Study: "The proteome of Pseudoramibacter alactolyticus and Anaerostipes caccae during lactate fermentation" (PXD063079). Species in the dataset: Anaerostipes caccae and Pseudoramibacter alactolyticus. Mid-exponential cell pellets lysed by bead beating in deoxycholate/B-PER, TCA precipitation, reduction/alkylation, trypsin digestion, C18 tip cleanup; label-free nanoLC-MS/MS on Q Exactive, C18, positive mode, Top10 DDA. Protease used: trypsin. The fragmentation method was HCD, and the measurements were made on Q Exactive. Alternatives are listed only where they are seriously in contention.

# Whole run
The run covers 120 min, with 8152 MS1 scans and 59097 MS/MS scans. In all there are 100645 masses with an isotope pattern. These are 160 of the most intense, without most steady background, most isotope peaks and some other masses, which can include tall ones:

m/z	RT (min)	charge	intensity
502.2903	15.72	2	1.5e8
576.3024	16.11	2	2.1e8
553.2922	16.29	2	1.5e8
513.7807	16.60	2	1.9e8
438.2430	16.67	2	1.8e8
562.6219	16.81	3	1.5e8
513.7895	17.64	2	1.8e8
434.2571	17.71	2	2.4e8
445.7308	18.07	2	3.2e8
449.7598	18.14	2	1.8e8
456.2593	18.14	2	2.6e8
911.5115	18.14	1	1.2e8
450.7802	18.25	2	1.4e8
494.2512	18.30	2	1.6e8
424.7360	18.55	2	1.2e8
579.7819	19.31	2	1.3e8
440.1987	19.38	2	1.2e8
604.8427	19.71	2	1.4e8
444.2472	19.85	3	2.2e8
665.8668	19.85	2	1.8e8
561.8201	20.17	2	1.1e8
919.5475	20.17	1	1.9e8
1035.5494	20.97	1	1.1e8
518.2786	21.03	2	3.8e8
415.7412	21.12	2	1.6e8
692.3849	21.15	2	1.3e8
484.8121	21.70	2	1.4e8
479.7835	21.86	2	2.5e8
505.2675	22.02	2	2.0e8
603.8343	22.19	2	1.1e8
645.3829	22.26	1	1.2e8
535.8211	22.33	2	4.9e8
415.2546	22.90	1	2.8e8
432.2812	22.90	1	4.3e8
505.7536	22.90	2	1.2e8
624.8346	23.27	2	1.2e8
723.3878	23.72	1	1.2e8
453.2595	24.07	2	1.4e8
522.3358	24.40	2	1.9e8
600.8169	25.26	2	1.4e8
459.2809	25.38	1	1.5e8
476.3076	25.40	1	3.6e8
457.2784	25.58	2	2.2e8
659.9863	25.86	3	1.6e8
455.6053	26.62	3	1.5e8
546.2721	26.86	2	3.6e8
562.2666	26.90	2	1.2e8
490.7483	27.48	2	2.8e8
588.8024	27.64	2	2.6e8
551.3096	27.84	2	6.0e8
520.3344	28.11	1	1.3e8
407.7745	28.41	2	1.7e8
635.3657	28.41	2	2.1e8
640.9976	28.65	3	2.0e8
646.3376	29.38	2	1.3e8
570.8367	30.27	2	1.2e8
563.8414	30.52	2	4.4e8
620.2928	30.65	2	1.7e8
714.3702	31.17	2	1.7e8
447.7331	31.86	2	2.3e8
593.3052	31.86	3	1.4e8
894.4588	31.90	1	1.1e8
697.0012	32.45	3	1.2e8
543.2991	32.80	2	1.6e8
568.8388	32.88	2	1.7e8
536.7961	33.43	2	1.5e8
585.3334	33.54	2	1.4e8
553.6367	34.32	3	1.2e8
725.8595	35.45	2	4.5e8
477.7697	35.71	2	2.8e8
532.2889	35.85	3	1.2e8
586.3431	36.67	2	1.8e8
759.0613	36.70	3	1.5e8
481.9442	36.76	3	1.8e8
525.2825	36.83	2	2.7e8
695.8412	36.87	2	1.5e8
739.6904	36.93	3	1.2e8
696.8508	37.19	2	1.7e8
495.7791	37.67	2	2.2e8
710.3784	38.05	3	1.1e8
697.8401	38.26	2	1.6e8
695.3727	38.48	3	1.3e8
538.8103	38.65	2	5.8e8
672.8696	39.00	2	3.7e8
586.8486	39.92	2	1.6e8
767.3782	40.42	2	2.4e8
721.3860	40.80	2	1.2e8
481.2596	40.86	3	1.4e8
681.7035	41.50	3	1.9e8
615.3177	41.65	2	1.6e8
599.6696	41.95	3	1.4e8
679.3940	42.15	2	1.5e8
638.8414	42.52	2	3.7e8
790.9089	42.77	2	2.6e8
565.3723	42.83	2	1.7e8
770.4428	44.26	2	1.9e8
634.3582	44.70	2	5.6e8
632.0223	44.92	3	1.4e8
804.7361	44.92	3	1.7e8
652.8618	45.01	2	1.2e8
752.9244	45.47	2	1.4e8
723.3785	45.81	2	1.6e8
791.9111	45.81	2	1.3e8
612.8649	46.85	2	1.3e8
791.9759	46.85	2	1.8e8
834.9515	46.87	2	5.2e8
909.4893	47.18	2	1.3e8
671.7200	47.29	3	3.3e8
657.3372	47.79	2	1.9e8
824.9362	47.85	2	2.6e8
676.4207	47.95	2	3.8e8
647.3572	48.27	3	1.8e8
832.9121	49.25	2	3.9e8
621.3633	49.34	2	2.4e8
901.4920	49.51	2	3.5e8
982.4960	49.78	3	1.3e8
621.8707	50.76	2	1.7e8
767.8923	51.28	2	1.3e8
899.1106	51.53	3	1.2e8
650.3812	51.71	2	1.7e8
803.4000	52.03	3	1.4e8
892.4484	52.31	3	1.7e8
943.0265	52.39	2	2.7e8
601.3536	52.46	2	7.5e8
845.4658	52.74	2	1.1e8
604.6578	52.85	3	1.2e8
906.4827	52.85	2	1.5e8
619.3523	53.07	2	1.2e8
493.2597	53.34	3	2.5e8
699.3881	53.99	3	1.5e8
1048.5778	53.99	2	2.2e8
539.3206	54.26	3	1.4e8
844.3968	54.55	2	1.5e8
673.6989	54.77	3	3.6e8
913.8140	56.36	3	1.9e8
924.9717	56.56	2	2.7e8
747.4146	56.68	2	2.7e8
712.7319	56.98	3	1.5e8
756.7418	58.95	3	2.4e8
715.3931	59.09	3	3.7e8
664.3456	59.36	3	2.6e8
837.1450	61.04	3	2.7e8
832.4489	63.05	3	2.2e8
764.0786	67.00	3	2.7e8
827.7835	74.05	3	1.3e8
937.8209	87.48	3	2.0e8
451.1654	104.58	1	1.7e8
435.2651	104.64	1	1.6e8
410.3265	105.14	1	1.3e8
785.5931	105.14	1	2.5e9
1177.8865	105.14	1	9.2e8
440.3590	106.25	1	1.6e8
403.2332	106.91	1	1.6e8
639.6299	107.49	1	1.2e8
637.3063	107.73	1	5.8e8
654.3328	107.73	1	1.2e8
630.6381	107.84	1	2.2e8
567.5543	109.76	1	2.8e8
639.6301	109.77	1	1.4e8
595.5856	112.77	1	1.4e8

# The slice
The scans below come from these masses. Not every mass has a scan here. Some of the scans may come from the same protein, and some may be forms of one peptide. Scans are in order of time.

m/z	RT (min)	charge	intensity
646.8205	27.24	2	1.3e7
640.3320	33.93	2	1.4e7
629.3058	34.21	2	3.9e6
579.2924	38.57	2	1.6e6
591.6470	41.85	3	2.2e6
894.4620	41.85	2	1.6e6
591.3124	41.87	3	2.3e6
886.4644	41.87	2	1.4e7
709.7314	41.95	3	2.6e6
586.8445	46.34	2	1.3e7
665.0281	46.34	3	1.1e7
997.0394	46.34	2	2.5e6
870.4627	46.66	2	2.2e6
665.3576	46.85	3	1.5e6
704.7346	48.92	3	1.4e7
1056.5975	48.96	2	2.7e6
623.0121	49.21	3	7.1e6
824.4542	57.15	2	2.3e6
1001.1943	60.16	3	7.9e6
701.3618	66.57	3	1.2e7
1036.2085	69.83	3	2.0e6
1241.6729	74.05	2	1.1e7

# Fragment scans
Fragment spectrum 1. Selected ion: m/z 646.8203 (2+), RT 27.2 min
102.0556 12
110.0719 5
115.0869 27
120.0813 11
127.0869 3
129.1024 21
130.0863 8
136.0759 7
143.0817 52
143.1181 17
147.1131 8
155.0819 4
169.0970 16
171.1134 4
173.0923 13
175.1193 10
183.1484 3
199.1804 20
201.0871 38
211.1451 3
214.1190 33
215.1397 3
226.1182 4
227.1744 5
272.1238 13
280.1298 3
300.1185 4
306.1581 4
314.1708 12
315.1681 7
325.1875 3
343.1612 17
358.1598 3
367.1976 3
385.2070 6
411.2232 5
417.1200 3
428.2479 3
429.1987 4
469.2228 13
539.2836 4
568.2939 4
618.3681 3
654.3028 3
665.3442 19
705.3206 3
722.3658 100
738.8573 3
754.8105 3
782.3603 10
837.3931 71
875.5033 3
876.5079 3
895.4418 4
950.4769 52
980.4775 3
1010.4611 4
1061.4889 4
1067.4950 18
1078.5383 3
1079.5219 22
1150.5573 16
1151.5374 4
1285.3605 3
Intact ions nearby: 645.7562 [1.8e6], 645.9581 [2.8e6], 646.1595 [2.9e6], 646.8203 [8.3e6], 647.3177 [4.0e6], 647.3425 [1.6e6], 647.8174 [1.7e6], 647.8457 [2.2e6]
Fragment ions:
- y1 +R, 175.12
- y2 +M, 306.16
- y3 +Y, 469.22
- y4 +V, 568.29
- y5 +P, 665.34
- y6 +G, 722.37
- y7 +D, 837.39
- y8 +L, 950.48
- y9 +E, 1079.52
- y10 +A, 1150.56
- b2 +AA, 143.08
- b3 +A, 214.12
- b4 +E, 343.16
- a2, 115.09
- a4, 315.17
- int GP-CO, 127.09
- int GP, 155.08
- int AE-CO, 173.09
- int AE, 201.09
- int AAE, 272.12
- int AEL, 314.17
- int ELD, 358.16
- int AAEL, 385.21
- int AELD, 429.20
- imm E, 102.06
- imm Y, 136.08
First choice: AAAELDGPVYMR
Match probability: 0.99

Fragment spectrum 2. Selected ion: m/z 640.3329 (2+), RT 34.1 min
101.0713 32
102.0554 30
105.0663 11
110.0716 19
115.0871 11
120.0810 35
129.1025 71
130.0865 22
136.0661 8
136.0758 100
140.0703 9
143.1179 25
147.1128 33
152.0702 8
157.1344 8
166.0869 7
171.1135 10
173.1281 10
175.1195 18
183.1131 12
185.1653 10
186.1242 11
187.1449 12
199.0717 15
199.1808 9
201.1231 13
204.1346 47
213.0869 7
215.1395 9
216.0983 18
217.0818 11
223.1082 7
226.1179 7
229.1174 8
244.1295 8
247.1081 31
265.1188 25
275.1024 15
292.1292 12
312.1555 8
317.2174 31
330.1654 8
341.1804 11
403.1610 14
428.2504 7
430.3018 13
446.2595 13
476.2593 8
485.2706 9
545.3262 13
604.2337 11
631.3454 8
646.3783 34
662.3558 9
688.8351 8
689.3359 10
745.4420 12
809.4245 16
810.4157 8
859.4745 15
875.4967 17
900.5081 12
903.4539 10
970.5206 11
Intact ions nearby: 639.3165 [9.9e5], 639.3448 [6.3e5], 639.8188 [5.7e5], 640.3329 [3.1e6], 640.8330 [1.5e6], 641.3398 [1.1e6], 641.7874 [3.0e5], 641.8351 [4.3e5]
Fragment ions:
- y1 +K, 147.11
- y2 +G, 204.13
- y3 +L, 317.22
- y4 +I, 430.30
- y5 +D, 545.33
- y6 +T, 646.38
- y7 +V, 745.44
- y8 +N, 859.47
- y1-H2O, 129.10
- y1-NH3, 130.09
- y2-H2O, 186.12
- y9-NH3, 970.52
- y9-H2O²⁺, 485.27
- b2-H2O, 275.10
- b3-H2O, 403.16
- a1, 102.06
- a2, 265.12
- int TDI-H2O, 312.16
- int TDI, 330.17
- imm Q, 101.07
- imm Y, 136.08
First choice: EYQNVTDILGK
Match probability: 0.90

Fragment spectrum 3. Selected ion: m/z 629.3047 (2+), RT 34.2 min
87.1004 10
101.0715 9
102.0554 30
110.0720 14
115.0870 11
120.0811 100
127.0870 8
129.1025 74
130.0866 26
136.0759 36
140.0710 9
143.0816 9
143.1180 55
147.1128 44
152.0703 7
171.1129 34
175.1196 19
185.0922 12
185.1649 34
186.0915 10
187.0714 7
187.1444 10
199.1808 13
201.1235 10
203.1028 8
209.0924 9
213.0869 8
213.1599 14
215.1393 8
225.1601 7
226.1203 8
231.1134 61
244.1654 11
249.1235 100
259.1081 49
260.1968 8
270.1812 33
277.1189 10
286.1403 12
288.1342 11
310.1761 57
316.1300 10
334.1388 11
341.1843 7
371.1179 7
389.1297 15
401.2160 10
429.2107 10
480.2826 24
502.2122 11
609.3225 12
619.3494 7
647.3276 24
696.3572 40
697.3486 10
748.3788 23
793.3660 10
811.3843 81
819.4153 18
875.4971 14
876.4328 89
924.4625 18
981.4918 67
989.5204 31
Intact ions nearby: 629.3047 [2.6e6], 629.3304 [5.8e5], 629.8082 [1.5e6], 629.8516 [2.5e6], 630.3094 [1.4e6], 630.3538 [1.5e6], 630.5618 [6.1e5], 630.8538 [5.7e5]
Fragment ions:
- y1 +K, 147.11
- y2 +Y, 310.18
- y4 +GI, 480.28
- y5 +E, 609.32
- y6 +S, 696.36
- y7 +D, 811.38
- y8 +L, 924.46
- y9 +G, 981.49
- b2 +EF, 277.12
- b3 +G, 334.14
- y1-H2O, 129.10
- y1-NH3, 130.09
- y7-H2O, 793.37
- b2-H2O, 259.11
- b3-H2O, 316.13
- b4-H2O, 429.21
- a1, 102.06
- a2, 249.12
- int GL-CO, 143.12
- int GL, 171.11
- int EG, 187.07
- int GLD, 286.14
- int DSEG, 389.13
- imm F, 120.08
- imm Y, 136.08
First choice: EFGLDSEGIYK
Match probability: 0.99
Probably mixed in: VGILGATGMVGQR, 2+, precursor 629.85. Ions: y1 175.12, b3 270.18, y6 647.33, y7 748.38, y8 819.42, y9 876.43, y10 989.52

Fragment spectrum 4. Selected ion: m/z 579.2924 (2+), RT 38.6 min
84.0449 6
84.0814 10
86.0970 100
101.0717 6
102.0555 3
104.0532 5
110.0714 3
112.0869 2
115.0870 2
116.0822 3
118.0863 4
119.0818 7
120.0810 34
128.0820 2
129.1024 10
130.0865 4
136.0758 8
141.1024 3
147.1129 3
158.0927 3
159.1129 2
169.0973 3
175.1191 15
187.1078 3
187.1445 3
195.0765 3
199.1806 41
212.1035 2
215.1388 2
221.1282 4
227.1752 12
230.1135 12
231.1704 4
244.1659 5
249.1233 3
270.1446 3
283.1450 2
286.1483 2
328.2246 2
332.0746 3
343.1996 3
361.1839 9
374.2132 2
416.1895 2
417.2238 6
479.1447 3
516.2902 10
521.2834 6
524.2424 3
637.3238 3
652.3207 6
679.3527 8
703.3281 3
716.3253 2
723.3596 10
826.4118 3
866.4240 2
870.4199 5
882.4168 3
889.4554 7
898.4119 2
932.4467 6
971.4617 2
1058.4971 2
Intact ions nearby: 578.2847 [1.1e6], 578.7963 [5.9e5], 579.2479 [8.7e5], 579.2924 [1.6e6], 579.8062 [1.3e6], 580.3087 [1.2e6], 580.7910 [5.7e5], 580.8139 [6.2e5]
Fragment ions:
- y1 +R, 175.12
- y4 +AAG, 374.21
- y5 +F, 521.28
- y6 +M, 652.32
- y7 +A, 723.36
- y8 +F, 870.42
- y9 +T, 971.46
- y10 +S, 1058.50
- b2 +VS, 187.11
- y1-NH3, 158.09
- y3-NH3, 286.15
- b2-H2O, 169.10
- b3-H2O, 270.14
- a2, 159.11
- imm M, 104.05
- imm R-NH3, 112.09
- imm F, 120.08
First choice: VSTFAMFAAGR
Match probability: 0.99

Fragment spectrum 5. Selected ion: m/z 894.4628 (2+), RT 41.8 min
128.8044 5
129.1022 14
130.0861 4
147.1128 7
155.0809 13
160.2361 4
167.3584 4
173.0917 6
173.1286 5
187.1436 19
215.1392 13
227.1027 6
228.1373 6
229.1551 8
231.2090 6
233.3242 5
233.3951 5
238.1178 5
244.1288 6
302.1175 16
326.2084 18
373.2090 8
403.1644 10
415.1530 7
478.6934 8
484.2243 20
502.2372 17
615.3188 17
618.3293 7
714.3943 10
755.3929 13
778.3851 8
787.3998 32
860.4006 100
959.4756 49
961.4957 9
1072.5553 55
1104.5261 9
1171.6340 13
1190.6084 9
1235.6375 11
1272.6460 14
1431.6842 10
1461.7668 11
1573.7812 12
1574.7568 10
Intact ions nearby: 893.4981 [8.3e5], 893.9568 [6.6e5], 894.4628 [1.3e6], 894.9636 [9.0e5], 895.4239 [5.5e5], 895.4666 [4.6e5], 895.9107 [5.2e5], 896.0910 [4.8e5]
Fragment ions:
- y1 +K, 147.11
- y8, 860.40
- y9 +V, 959.48
- y10 +I, 1072.56
- y11 +V, 1171.63
- y15, 1573.78
- y15²⁺, 787.40
- b2 +TI, 215.14
- y1-H2O, 129.10
- y1-NH3, 130.09
- y15-CH4SO²⁺, 755.39
- y15-H2O²⁺, 778.39
- a2, 187.14
- int PG, 155.08
- int PGM[+15.9949], 302.12
- int PGM[+15.9949]T, 403.16
- int PGM[+15.9949]TV, 502.24
- int PGM[+15.9949]TVI, 615.32
First choice: TIPGM[+15.9949]TVIVPSDDVEAK
Match probability: 0.90

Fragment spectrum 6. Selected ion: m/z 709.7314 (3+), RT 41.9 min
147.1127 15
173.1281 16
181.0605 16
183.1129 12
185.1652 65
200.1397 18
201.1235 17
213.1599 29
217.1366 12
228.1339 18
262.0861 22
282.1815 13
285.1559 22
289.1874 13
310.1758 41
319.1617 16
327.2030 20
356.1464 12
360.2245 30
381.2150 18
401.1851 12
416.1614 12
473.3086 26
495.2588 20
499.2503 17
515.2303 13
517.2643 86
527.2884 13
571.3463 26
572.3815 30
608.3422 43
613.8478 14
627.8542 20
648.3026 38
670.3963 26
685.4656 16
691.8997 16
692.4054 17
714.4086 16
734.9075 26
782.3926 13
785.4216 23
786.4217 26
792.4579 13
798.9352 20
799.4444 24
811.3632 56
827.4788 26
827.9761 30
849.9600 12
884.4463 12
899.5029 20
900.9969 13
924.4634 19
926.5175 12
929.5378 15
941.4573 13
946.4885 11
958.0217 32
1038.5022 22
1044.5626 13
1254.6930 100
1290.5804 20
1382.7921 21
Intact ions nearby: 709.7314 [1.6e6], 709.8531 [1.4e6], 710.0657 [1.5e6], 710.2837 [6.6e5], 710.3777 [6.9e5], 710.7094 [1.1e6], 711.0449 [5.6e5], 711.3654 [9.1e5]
Fragment ions:
- y1 +K, 147.11
- y3 +AA, 289.19
- y4 +A, 360.22
- y5 +I, 473.31
- y6 +V, 572.38
- y7 +L, 685.47
- y9 +DE, 929.54
- y10 +D, 1044.56
- y12 +PL, 1254.69
- y12²⁺, 627.85
- y13 +K, 1382.79
- y13²⁺, 691.90
- y16²⁺ +ATV, 827.48
- y17²⁺ +M[+15.9949], 901.00
- y18²⁺ +N, 958.02
- b2 +VI, 213.16
- b3 +N, 327.20
- y2-H2O, 200.14
- y2-NH3, 201.12
- b3-NH3, 310.18
- a2, 185.17
- y13²⁺ M+1, 692.41
- y16²⁺ M+1, 827.98
First choice: VINM[+15.9949]ATVKPLDDELVIAAAK
Match probability: 0.99

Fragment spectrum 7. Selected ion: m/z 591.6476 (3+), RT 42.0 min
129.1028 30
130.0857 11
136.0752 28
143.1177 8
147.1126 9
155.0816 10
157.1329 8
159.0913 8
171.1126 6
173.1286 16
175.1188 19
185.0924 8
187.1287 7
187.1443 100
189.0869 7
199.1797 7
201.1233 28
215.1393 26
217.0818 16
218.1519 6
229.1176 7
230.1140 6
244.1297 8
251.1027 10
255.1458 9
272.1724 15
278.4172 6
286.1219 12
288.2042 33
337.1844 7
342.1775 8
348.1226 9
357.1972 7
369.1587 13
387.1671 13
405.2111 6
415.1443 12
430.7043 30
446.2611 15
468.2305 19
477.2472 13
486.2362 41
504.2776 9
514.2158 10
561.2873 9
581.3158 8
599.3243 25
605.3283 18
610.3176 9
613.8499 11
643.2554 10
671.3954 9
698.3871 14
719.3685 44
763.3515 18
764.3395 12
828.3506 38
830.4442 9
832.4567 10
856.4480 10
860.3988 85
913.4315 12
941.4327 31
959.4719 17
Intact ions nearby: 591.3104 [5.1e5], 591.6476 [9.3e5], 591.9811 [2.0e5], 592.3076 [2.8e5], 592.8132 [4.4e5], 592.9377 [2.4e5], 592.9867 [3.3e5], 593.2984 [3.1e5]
Fragment ions:
- y1 +K, 147.11
- y2 +A, 218.15
- y4 +VE, 446.26
- y5 +D, 561.29
- y7 +SD, 763.35
- y8 +P, 860.40
- y8²⁺, 430.70
- y9 +V, 959.47
- b2 +TI, 215.14
- y1-H2O, 129.10
- y1-NH3, 130.09
- y2-NH3, 201.12
- a2, 187.14
- int PGM, 286.12
- int PGMT, 387.17
- int PSDD, 415.14
- int PGMTV, 486.24
- int PSDDV, 514.22
- int PGMTVI, 599.32
- int PSDDVE, 643.26
First choice: TIPGMTVIVPSDDVEAK via the M+1 peak
Match probability: 0.98

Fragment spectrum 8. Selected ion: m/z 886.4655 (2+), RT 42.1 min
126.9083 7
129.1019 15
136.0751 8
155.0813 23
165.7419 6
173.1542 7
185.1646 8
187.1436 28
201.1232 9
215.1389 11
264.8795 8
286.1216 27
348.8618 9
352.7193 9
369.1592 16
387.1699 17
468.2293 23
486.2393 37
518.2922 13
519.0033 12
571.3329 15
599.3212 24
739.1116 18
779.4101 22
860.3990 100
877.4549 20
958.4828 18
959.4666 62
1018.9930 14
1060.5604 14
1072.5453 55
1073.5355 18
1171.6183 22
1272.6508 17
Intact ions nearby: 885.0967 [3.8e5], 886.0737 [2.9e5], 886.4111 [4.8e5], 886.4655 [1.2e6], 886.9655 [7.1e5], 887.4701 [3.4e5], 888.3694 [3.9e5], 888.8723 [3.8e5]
Against scan 5, this peptide measures about 15.99 Da lighter. Recurring here: that scan's b2, y8, y9, y10 and y11.
Fragment ions:
- y8, 860.40
- y9 +V, 959.47
- y10 +I, 1072.55
- y11 +V, 1171.62
- b2 +TI, 215.14
- y1-H2O, 129.10
- y2-NH3, 201.12
- a2, 187.14
- precursor-H2O²⁺, 877.45
- int PG, 155.08
- int PGM, 286.12
- int PGMT, 387.17
- int PGMTV, 486.24
- int PGMTVI, 599.32
First choice: TIPGMTVIVPSDDVEAK
Match probability: 0.90

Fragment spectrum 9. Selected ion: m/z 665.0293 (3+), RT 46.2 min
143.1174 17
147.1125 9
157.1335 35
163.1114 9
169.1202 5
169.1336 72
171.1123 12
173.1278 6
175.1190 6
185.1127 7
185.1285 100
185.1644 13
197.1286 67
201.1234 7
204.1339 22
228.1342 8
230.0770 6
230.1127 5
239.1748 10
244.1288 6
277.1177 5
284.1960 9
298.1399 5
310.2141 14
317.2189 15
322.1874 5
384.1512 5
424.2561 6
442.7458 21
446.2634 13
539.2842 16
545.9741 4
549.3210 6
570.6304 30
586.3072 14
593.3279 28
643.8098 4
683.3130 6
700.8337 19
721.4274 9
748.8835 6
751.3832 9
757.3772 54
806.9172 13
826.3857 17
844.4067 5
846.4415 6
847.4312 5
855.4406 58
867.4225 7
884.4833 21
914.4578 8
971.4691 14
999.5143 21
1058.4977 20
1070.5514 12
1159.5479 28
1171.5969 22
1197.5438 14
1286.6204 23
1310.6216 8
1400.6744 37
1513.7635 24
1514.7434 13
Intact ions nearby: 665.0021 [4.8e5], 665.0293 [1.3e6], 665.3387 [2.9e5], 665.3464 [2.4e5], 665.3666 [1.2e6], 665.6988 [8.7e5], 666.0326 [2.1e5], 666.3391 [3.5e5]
Fragment ions:
- y1 +K, 147.11
- y2 +G, 204.13
- y3 +I, 317.22
- y4 +E, 446.26
- y5 +F, 593.33
- y6 +K, 721.43
- y7 +Y, 884.48
- y7²⁺, 442.75
- y8 +D, 999.51
- y9 +A, 1070.55
- y10 +T, 1171.60
- y10²⁺, 586.31
- y11 +D, 1286.62
- y11²⁺, 643.81
- y12 +N, 1400.67
- y12²⁺, 700.83
- y13 +I, 1513.76
- y13²⁺, 757.38
- y14²⁺ +V, 806.92
- y15²⁺ +P, 855.44
- y15³⁺, 570.63
- b2 +LA, 185.13
- b3 +V, 284.20
- y15-H2O²⁺, 846.44
- a2, 157.13
- int AV-CO, 143.12
- int VP-CO, 169.13
- int AV, 171.11
- int VP, 197.13
- int IN, 228.13
- int ND, 230.08
- int FE, 277.12
- int PVI, 310.21
- int PVIN, 424.26
- int PVIND, 539.28
First choice: LAVPVINDTADYKFEIGK
Match probability: 0.99

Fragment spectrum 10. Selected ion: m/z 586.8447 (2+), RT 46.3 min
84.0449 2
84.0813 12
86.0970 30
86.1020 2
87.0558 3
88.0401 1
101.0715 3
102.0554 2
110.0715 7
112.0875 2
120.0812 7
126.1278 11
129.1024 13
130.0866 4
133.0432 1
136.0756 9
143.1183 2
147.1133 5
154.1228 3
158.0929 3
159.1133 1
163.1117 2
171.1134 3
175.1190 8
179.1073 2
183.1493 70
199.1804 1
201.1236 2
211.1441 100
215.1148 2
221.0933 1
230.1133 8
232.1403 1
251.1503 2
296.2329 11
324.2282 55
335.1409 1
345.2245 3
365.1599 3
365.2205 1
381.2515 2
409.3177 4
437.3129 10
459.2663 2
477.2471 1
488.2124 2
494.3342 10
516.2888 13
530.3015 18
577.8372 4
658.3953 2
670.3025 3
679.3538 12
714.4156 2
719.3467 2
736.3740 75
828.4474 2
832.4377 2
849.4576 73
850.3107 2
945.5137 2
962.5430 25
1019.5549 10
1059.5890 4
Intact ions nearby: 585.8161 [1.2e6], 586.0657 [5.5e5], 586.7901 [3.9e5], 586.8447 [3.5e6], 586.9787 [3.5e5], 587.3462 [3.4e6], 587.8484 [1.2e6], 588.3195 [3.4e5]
Fragment ions:
- y1 +R, 175.12
- y7, 849.46
- y8 +L, 962.54
- y9 +P, 1059.59
- y9²⁺, 530.30
- b2 +LP, 211.14
- b3 +L, 324.23
- y1-NH3, 158.09
- y7-NH3, 832.44
- y8-NH3, 945.51
- a2, 183.15
- a3, 296.23
- precursor-H2O²⁺, 577.84
- imm K-NH3, 84.08
- imm L/I, 86.10
- imm N, 87.06
- imm R-NH3, 112.09
- imm Y, 136.08
First choice: LPLKNTPYAR
Match probability: 0.35

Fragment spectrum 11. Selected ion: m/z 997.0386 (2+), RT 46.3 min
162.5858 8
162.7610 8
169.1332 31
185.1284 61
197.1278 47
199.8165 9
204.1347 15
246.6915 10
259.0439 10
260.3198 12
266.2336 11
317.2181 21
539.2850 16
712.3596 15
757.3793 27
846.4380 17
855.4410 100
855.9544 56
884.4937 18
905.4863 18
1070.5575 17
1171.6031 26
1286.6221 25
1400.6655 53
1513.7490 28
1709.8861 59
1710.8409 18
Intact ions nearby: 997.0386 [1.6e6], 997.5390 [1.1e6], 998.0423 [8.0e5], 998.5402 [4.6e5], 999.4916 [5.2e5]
Same neutral mass as scan 9, in a different charge state and at about the same time. Shared peaks include that scan's y7, y9, y10, y11, y12, y13, y13²⁺ and y15²⁺.
Fragment ions:
- y2 +GK, 204.13
- y3 +I, 317.22
- y7, 884.49
- y9 +AD, 1070.56
- y10 +T, 1171.60
- y11 +D, 1286.62
- y12 +N, 1400.67
- y13 +I, 1513.75
- y13²⁺, 757.38
- y15 +PV, 1709.89
- y15²⁺, 855.44
- b2 +LA, 185.13
- y15-H2O²⁺, 846.44
- int VP-CO, 169.13
- int VP, 197.13
- int PVIND, 539.29
First choice: LAVPVINDTADYKFEIGK
Match probability: 0.99

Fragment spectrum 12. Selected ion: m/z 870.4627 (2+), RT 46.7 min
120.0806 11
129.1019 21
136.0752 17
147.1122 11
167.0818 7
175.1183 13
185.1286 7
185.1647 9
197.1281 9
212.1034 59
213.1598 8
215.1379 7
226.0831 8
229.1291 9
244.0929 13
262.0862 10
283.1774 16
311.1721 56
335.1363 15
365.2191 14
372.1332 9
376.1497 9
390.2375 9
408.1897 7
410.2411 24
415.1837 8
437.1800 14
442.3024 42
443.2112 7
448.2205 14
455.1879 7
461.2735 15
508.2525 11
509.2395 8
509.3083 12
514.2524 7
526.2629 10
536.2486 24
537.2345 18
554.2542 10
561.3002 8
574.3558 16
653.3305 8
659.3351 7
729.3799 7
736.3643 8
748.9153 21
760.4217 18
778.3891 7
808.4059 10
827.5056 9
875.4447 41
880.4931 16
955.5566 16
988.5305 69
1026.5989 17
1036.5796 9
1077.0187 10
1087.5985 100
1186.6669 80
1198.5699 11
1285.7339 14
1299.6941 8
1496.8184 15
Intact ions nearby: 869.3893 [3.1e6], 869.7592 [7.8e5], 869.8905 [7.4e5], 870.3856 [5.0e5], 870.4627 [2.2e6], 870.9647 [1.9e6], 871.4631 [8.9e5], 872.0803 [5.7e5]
Fragment ions:
- y1 +K, 147.11
- y4 +AAT, 390.24
- y5 +A, 461.27
- y6 +L, 574.36
- y8 +AD, 760.42
- y9 +D, 875.44
- y10 +L, 988.53
- y11 +V, 1087.60
- y12 +V, 1186.67
- y13 +V, 1285.73
- y15 +PN, 1496.82
- y15²⁺, 748.92
- b2 +EN, 244.09
- b4 +PN, 455.19
- b5 +V, 554.25
- b6 +V, 653.33
- y1-H2O, 129.10
- b2-H2O, 226.08
- b4-H2O, 437.18
- b5-H2O, 536.25
- b5-NH3, 537.23
- a5, 526.26
- int LA, 185.13
- int VL-CO, 185.16
- int NP, 212.10
- int VL, 213.16
- int PNV, 311.17
- int PNVV, 410.24
- int LDAD, 415.18
- int PNVVV, 509.31
First choice: ENPNVVVLDADLAAATK
Match probability: 0.99

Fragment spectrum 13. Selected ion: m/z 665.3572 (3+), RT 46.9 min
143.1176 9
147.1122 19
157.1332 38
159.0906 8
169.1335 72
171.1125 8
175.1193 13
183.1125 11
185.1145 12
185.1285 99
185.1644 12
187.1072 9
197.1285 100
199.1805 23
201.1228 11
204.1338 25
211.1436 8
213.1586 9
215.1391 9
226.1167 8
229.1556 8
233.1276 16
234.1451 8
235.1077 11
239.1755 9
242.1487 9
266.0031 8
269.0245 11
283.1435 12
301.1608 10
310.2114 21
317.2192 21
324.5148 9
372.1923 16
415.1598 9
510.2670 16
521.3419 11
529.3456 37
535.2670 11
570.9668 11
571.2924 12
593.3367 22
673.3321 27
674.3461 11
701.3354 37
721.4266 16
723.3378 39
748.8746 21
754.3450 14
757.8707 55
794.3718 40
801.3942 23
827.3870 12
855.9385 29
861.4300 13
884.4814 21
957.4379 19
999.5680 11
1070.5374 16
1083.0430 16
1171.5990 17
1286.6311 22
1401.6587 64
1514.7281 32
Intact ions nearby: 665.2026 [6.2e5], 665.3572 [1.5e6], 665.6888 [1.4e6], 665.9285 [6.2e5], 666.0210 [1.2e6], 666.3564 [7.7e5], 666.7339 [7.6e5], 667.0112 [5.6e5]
Relative to scan 9, the neutral mass is about 0.98 Da heavier. Shared peaks include that scan's y2, y3, y5, y6, y7, y9, y10 and y11. Shifted by that mass, divided by the ion's charge: scan 9's y12 to 1401.66, y12²⁺ to 701.34, y13 to 1514.73, y13²⁺ to 757.87, y15²⁺ to 855.94.
Fragment ions:
- y1 +K, 147.11
- y2 +G, 204.13
- y3 +I, 317.22
- y5 +FE, 593.34
- y6 +K, 721.43
- y7 +Y, 884.48
- y9 +AD, 1070.54
- y10 +T, 1171.60
- y11 +D, 1286.63
- y12 +N[+0.9840], 1401.66
- y12²⁺, 701.34
- y13 +I, 1514.73
- y13²⁺, 757.87
- y15²⁺ +PV, 855.94
- b2 +LA, 185.13
- y2-NH3, 187.11
- y13-H2O²⁺, 748.87
- a2, 157.13
- int AV-CO, 143.12
- int VP-CO, 169.13
- int AV, 171.11
- int VI-CO, 185.16
- int VP, 197.13
- int VI, 213.16
- int PVI, 310.21
First choice: LAVPVIN[+0.9840]DTADYKFEIGK
Match probability: 0.99

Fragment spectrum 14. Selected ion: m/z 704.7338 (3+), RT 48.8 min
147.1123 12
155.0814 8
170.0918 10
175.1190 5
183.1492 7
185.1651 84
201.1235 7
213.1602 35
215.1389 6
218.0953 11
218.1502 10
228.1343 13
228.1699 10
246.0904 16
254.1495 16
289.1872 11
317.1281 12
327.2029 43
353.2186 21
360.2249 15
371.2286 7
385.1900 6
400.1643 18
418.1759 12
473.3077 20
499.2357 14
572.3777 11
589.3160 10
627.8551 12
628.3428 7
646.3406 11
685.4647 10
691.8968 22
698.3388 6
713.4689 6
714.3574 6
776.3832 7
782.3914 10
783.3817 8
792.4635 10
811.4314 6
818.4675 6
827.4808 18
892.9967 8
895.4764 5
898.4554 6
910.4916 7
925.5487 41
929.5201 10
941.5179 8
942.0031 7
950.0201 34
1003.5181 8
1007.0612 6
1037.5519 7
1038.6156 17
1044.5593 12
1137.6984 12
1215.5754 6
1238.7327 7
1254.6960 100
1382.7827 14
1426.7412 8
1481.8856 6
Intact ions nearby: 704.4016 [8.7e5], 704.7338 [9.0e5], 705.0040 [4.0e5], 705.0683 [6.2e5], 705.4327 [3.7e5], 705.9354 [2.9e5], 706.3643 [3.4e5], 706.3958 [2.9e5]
Fragment ions:
- y1 +K, 147.11
- y2 +A, 218.15
- y3 +A, 289.19
- y4 +A, 360.22
- y5 +I, 473.31
- y6 +V, 572.38
- y7 +L, 685.46
- y9 +DE, 929.52
- y10 +D, 1044.56
- y12 +PL, 1254.70
- y12²⁺, 627.86
- y13 +K, 1382.78
- y13²⁺, 691.90
- y16²⁺ +ATV, 827.48
- y17²⁺ +M, 893.00
- y18²⁺ +N, 950.02
- b2 +VI, 213.16
- b3 +N, 327.20
- b13, 1426.74
- y2-NH3, 201.12
- y16-H2O²⁺, 818.47
- y18-NH3²⁺, 941.52
- b15-NH3²⁺, 811.43
- a2, 185.17
- int NM-CO, 218.10
- int IN, 228.13
- int VK, 228.17
- int NM, 246.09
- int NMA, 317.13
- int NMAT, 418.18
First choice: VINMATVKPLDDELVIAAAK via the M+1 peak
Match probability: 0.99

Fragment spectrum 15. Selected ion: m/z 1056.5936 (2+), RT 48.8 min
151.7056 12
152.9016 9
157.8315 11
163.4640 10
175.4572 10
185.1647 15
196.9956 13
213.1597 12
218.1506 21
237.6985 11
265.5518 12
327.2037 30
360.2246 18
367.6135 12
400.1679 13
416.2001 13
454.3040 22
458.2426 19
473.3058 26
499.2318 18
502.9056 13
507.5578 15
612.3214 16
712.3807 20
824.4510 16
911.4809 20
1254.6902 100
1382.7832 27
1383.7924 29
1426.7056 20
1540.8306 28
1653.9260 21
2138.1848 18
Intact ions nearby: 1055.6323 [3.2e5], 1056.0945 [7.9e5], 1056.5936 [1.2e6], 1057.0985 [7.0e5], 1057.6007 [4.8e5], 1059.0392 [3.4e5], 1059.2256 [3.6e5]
Fragment ions:
- y2 +AK, 218.15
- y4 +AA, 360.22
- y5 +I, 473.31
- y12, 1254.69
- y13 +K, 1382.78
- y16 +ATV, 1653.93
- b2 +VI, 213.16
- b3 +N, 327.20
- b4 +M, 458.24
- b13, 1426.71
- b6-H2O, 612.32
- b7-NH3, 712.38
- a2, 185.16
- y13 M+1, 1383.79
First choice: VINMATVKPLDDELVIAAAK via the M+1 peak
Match probability: 0.90

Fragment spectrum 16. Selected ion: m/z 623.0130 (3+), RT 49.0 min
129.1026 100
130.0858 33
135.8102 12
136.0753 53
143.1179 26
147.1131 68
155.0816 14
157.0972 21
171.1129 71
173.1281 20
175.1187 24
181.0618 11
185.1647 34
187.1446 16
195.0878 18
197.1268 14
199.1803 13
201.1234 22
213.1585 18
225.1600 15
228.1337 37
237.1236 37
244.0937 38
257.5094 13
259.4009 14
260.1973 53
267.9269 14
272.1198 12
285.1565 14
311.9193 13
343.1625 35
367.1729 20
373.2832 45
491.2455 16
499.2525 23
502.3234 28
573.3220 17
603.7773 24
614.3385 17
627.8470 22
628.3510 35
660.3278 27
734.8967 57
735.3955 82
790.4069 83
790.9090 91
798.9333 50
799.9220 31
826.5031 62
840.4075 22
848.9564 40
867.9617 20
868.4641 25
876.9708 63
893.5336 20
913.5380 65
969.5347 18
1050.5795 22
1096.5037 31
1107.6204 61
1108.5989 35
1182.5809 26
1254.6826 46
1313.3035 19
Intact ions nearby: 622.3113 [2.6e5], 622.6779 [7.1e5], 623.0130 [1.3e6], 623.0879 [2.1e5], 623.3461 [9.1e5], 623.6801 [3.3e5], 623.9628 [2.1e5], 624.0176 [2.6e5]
Fragment ions:
- y1 +K, 147.11
- y2 +I, 260.20
- y3 +L, 373.28
- y3²⁺, 187.14
- y4 +E, 502.32
- y8, 826.50
- y9 +S, 913.54
- y11 +GH, 1107.62
- y12 +F, 1254.68
- y12²⁺, 627.85
- y14²⁺ +DV, 734.90
- y15²⁺ +Q, 798.93
- y17²⁺ +GV, 876.97
- b2 +LG, 171.11
- y1-H2O, 129.10
- y1-NH3, 130.09
- y15-NH3²⁺, 790.41
- y17-H2O²⁺, 867.96
- y17-NH3²⁺, 868.46
- a2, 143.12
- int GP, 155.08
- int GV, 157.10
- int GH, 195.09
- int VQ, 228.13
- int QD, 244.09
- int GVQ, 285.16
- int VQD, 343.16
- y12²⁺ M+1, 628.35
- y14²⁺ M+1, 735.40
- y15-NH3²⁺ M+1, 790.91
First choice: LGVQDVFGHSGPAVELIK via the M+1 peak
Match probability: 0.99

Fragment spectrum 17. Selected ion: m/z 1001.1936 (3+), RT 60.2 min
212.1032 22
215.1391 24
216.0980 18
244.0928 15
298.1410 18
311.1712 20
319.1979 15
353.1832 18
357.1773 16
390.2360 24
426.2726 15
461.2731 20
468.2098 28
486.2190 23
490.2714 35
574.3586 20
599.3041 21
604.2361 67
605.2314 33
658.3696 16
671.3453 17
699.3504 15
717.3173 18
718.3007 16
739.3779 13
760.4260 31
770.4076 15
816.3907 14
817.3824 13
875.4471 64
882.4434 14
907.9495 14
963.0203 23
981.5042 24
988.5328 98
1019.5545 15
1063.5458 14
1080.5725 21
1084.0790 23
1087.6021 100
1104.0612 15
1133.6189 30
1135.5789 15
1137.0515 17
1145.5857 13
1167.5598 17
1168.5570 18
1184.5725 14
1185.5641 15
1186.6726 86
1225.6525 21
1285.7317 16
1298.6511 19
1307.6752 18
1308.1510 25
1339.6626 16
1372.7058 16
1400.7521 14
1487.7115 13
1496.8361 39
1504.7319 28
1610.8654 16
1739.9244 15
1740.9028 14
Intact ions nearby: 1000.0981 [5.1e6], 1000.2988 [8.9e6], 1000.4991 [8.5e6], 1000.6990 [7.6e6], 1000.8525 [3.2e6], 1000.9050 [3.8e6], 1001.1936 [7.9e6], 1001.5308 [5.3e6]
Fragment ions:
- y3 +ATK, 319.20
- y4 +A, 390.24
- y5 +A, 461.27
- y6 +L, 574.36
- y8 +AD, 760.43
- y9 +D, 875.45
- y10 +L, 988.53
- y11 +V, 1087.60
- y12 +V, 1186.67
- y13 +V, 1285.73
- y15 +PN, 1496.84
- y16 +N, 1610.87
- y17 +E, 1739.92
- y19²⁺ +GK, 963.02
- y20²⁺ +L, 1019.55
- y21²⁺ +E, 1084.08
- y22²⁺ +V, 1133.62
- b14, 1504.73
- b17²⁺ +PNV, 907.95
- b6-H2O, 604.24
- b7-H2O, 717.32
- b7-NH3, 718.30
- b8-H2O, 816.39
- b8-NH3, 817.38
- b14-NH3, 1487.71
- int NP, 212.10
- int EN-CO, 216.10
- int EN, 244.09
- int PNV, 311.17
First choice: ESYGNALVELGKENPNVVVLDADLAAATK via the M+1 peak
Match probability: 0.99

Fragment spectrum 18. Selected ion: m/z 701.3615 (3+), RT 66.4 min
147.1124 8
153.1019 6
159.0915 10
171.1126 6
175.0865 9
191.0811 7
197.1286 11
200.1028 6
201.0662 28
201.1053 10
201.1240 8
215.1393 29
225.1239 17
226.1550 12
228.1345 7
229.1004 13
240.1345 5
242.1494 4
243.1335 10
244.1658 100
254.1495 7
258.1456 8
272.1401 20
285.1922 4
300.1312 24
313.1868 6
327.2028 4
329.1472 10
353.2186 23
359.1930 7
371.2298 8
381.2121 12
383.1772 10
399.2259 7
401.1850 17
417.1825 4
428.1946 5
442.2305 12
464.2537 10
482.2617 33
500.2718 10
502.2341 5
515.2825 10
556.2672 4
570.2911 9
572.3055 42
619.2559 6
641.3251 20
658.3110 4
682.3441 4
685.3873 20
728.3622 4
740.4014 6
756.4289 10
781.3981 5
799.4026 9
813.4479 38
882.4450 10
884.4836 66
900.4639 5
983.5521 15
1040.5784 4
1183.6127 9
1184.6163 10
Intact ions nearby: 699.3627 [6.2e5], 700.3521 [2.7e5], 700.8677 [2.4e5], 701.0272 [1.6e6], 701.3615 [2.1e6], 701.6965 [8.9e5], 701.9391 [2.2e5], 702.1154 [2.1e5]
Fragment ions: no assignments
First choice: no reliable match

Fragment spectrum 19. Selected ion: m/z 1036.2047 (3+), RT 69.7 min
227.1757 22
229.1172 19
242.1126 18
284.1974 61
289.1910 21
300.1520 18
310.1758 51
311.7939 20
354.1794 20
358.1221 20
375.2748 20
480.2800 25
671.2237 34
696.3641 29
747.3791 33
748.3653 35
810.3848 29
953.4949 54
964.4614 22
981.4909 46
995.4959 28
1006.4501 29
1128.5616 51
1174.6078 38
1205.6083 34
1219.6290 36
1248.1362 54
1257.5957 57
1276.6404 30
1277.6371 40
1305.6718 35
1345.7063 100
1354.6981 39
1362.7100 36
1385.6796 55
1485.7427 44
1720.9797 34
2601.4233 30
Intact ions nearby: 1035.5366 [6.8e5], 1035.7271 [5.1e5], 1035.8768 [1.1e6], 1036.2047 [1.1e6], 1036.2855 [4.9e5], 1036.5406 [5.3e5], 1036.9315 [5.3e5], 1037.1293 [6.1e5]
Fragment ions:
- y2 +YK, 310.18
- y4 +GI, 480.28
- y6 +SE, 696.36
- y9 +GLD, 981.49
- y10 +F, 1128.56
- y11 +E, 1257.60
- y12 +K, 1385.68
- b9, 953.49
- b15²⁺, 747.38
- y9-NH3, 964.46
- int SGP, 242.11
First choice: LGVQDVFGHSGPAVELIKEFGLDSEGIYK via the M+2 peak
Match probability: 0.90

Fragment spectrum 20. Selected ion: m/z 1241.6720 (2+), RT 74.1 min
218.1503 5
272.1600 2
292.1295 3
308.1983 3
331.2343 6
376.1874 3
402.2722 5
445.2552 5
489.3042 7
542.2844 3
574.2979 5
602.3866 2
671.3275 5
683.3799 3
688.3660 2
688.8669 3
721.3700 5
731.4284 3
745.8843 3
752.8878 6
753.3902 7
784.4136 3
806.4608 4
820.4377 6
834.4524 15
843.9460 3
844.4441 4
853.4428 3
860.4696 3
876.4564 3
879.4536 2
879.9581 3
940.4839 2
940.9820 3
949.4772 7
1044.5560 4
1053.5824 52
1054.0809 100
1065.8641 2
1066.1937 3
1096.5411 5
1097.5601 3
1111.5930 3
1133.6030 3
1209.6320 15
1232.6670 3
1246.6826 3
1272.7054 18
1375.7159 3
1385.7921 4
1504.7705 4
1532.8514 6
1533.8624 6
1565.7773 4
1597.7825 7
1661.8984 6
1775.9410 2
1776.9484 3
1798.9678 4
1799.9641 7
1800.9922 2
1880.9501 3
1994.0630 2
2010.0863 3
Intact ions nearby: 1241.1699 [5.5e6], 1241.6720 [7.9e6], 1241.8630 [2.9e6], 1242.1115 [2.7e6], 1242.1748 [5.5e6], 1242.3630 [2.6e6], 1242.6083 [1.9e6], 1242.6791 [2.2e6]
Fragment ions:
- y2 +AK, 218.15
- y3 +L, 331.23
- y4 +A, 402.27
- y5 +S, 489.30
- y6 +I, 602.39
- y7 +E, 731.43
- y8 +E, 860.47
- y12, 1272.71
- y13 +L, 1385.79
- y14 +F, 1532.85
- y15 +E, 1661.90
- y16 +H, 1798.97
- y19²⁺ +PPL, 1053.58
- b3 +FLD, 376.19
- b6 +PPL, 683.38
- b7 +H, 820.44
- b8 +E, 949.48
- b9 +F, 1096.54
- b10 +L, 1209.63
- b16²⁺, 940.48
- b13-H2O²⁺, 745.88
- precursor-NH3²⁺, 1232.67
- int ISA, 272.16
- int PPL, 308.20
- int PPLH, 445.26
- int PTTLE, 542.28
- int PPLHE, 574.30
- int PTTLEE, 671.33
- int PPLHEF, 721.37
- b16²⁺ M+1, 940.98
- y19²⁺ M+1, 1054.08
- y14 M+1, 1533.86
- y16 M+1, 1799.96
First choice: FLDPPLHEFLPTTLEEISALAK via the M+1 peak
Match probability: 0.90

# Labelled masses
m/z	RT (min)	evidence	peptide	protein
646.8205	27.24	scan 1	AAAELDGPVYMR	Transketolase, pyridine binding domain protein (B0MBN0)
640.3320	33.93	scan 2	EYQNVTDILGK	-
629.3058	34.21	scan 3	EFGLDSEGIYK	Transketolase, pyridine binding domain protein (B0MBN0)
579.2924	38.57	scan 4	VSTFAMFAAGR	Transketolase, pyridine binding domain protein (B0MBN0)
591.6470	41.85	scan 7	TIPGMTVIVPSDDVEAK via the M+1 peak	Transketolase, pyridine binding domain protein (B0MBN0)
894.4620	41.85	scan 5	TIPGM[+15.9949]TVIVPSDDVEAK	Transketolase, pyridine binding domain protein (B0MBN0)
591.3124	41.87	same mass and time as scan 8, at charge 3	TIPGMTVIVPSDDVEAK	Transketolase, pyridine binding domain protein (B0MBN0)
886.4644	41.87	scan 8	TIPGMTVIVPSDDVEAK	Transketolase, pyridine binding domain protein (B0MBN0)
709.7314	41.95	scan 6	VINM[+15.9949]ATVKPLDDELVIAAAK	Transketolase, pyridine binding domain protein (B0MBN0)
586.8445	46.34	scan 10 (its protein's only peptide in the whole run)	LPLKNTPYAR (only a guess)	Selenium-dependent molybdenum hydroxylase 1 (B0MJG7), if the peptide is right (rests on one peptide)
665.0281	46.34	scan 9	LAVPVINDTADYKFEIGK	Transketolase, pyridine binding domain protein (B0MBN0)
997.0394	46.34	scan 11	LAVPVINDTADYKFEIGK	Transketolase, pyridine binding domain protein (B0MBN0)
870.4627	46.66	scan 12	ENPNVVVLDADLAAATK	Transketolase, pyridine binding domain protein (B0MBN0)
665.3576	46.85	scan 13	LAVPVIN[+0.9840]DTADYKFEIGK	Transketolase, pyridine binding domain protein (B0MBN0)
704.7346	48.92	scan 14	VINMATVKPLDDELVIAAAK via the M+1 peak	Transketolase, pyridine binding domain protein (B0MBN0)
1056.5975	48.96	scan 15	VINMATVKPLDDELVIAAAK via the M+1 peak	Transketolase, pyridine binding domain protein (B0MBN0)
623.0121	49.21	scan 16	LGVQDVFGHSGPAVELIK via the M+1 peak	Transketolase, pyridine binding domain protein (B0MBN0)
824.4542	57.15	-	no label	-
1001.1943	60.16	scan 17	ESYGNALVELGKENPNVVVLDADLAAATK via the M+1 peak	Transketolase, pyridine binding domain protein (B0MBN0)
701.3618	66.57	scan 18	no label	-
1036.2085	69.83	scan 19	LGVQDVFGHSGPAVELIKEFGLDSEGIYK via the M+2 peak	Transketolase, pyridine binding domain protein (B0MBN0)
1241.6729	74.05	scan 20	FLDPPLHEFLPTTLEEISALAK via the M+1 peak	ppdK

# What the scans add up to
- Scans 1, 3, 4, 5, 6, 7, 8, 9, 11, 12, 13, 14, 15, 16, 17 and 19: 10 peptides of Transketolase, pyridine binding domain protein (ANACAC_01051, B0MBN0, Anaerostipes caccae). These scans cover residues 11-39, 77-87, 132-148, 153-164, 168-185, 223-242 and 278-306 of its 312 residues.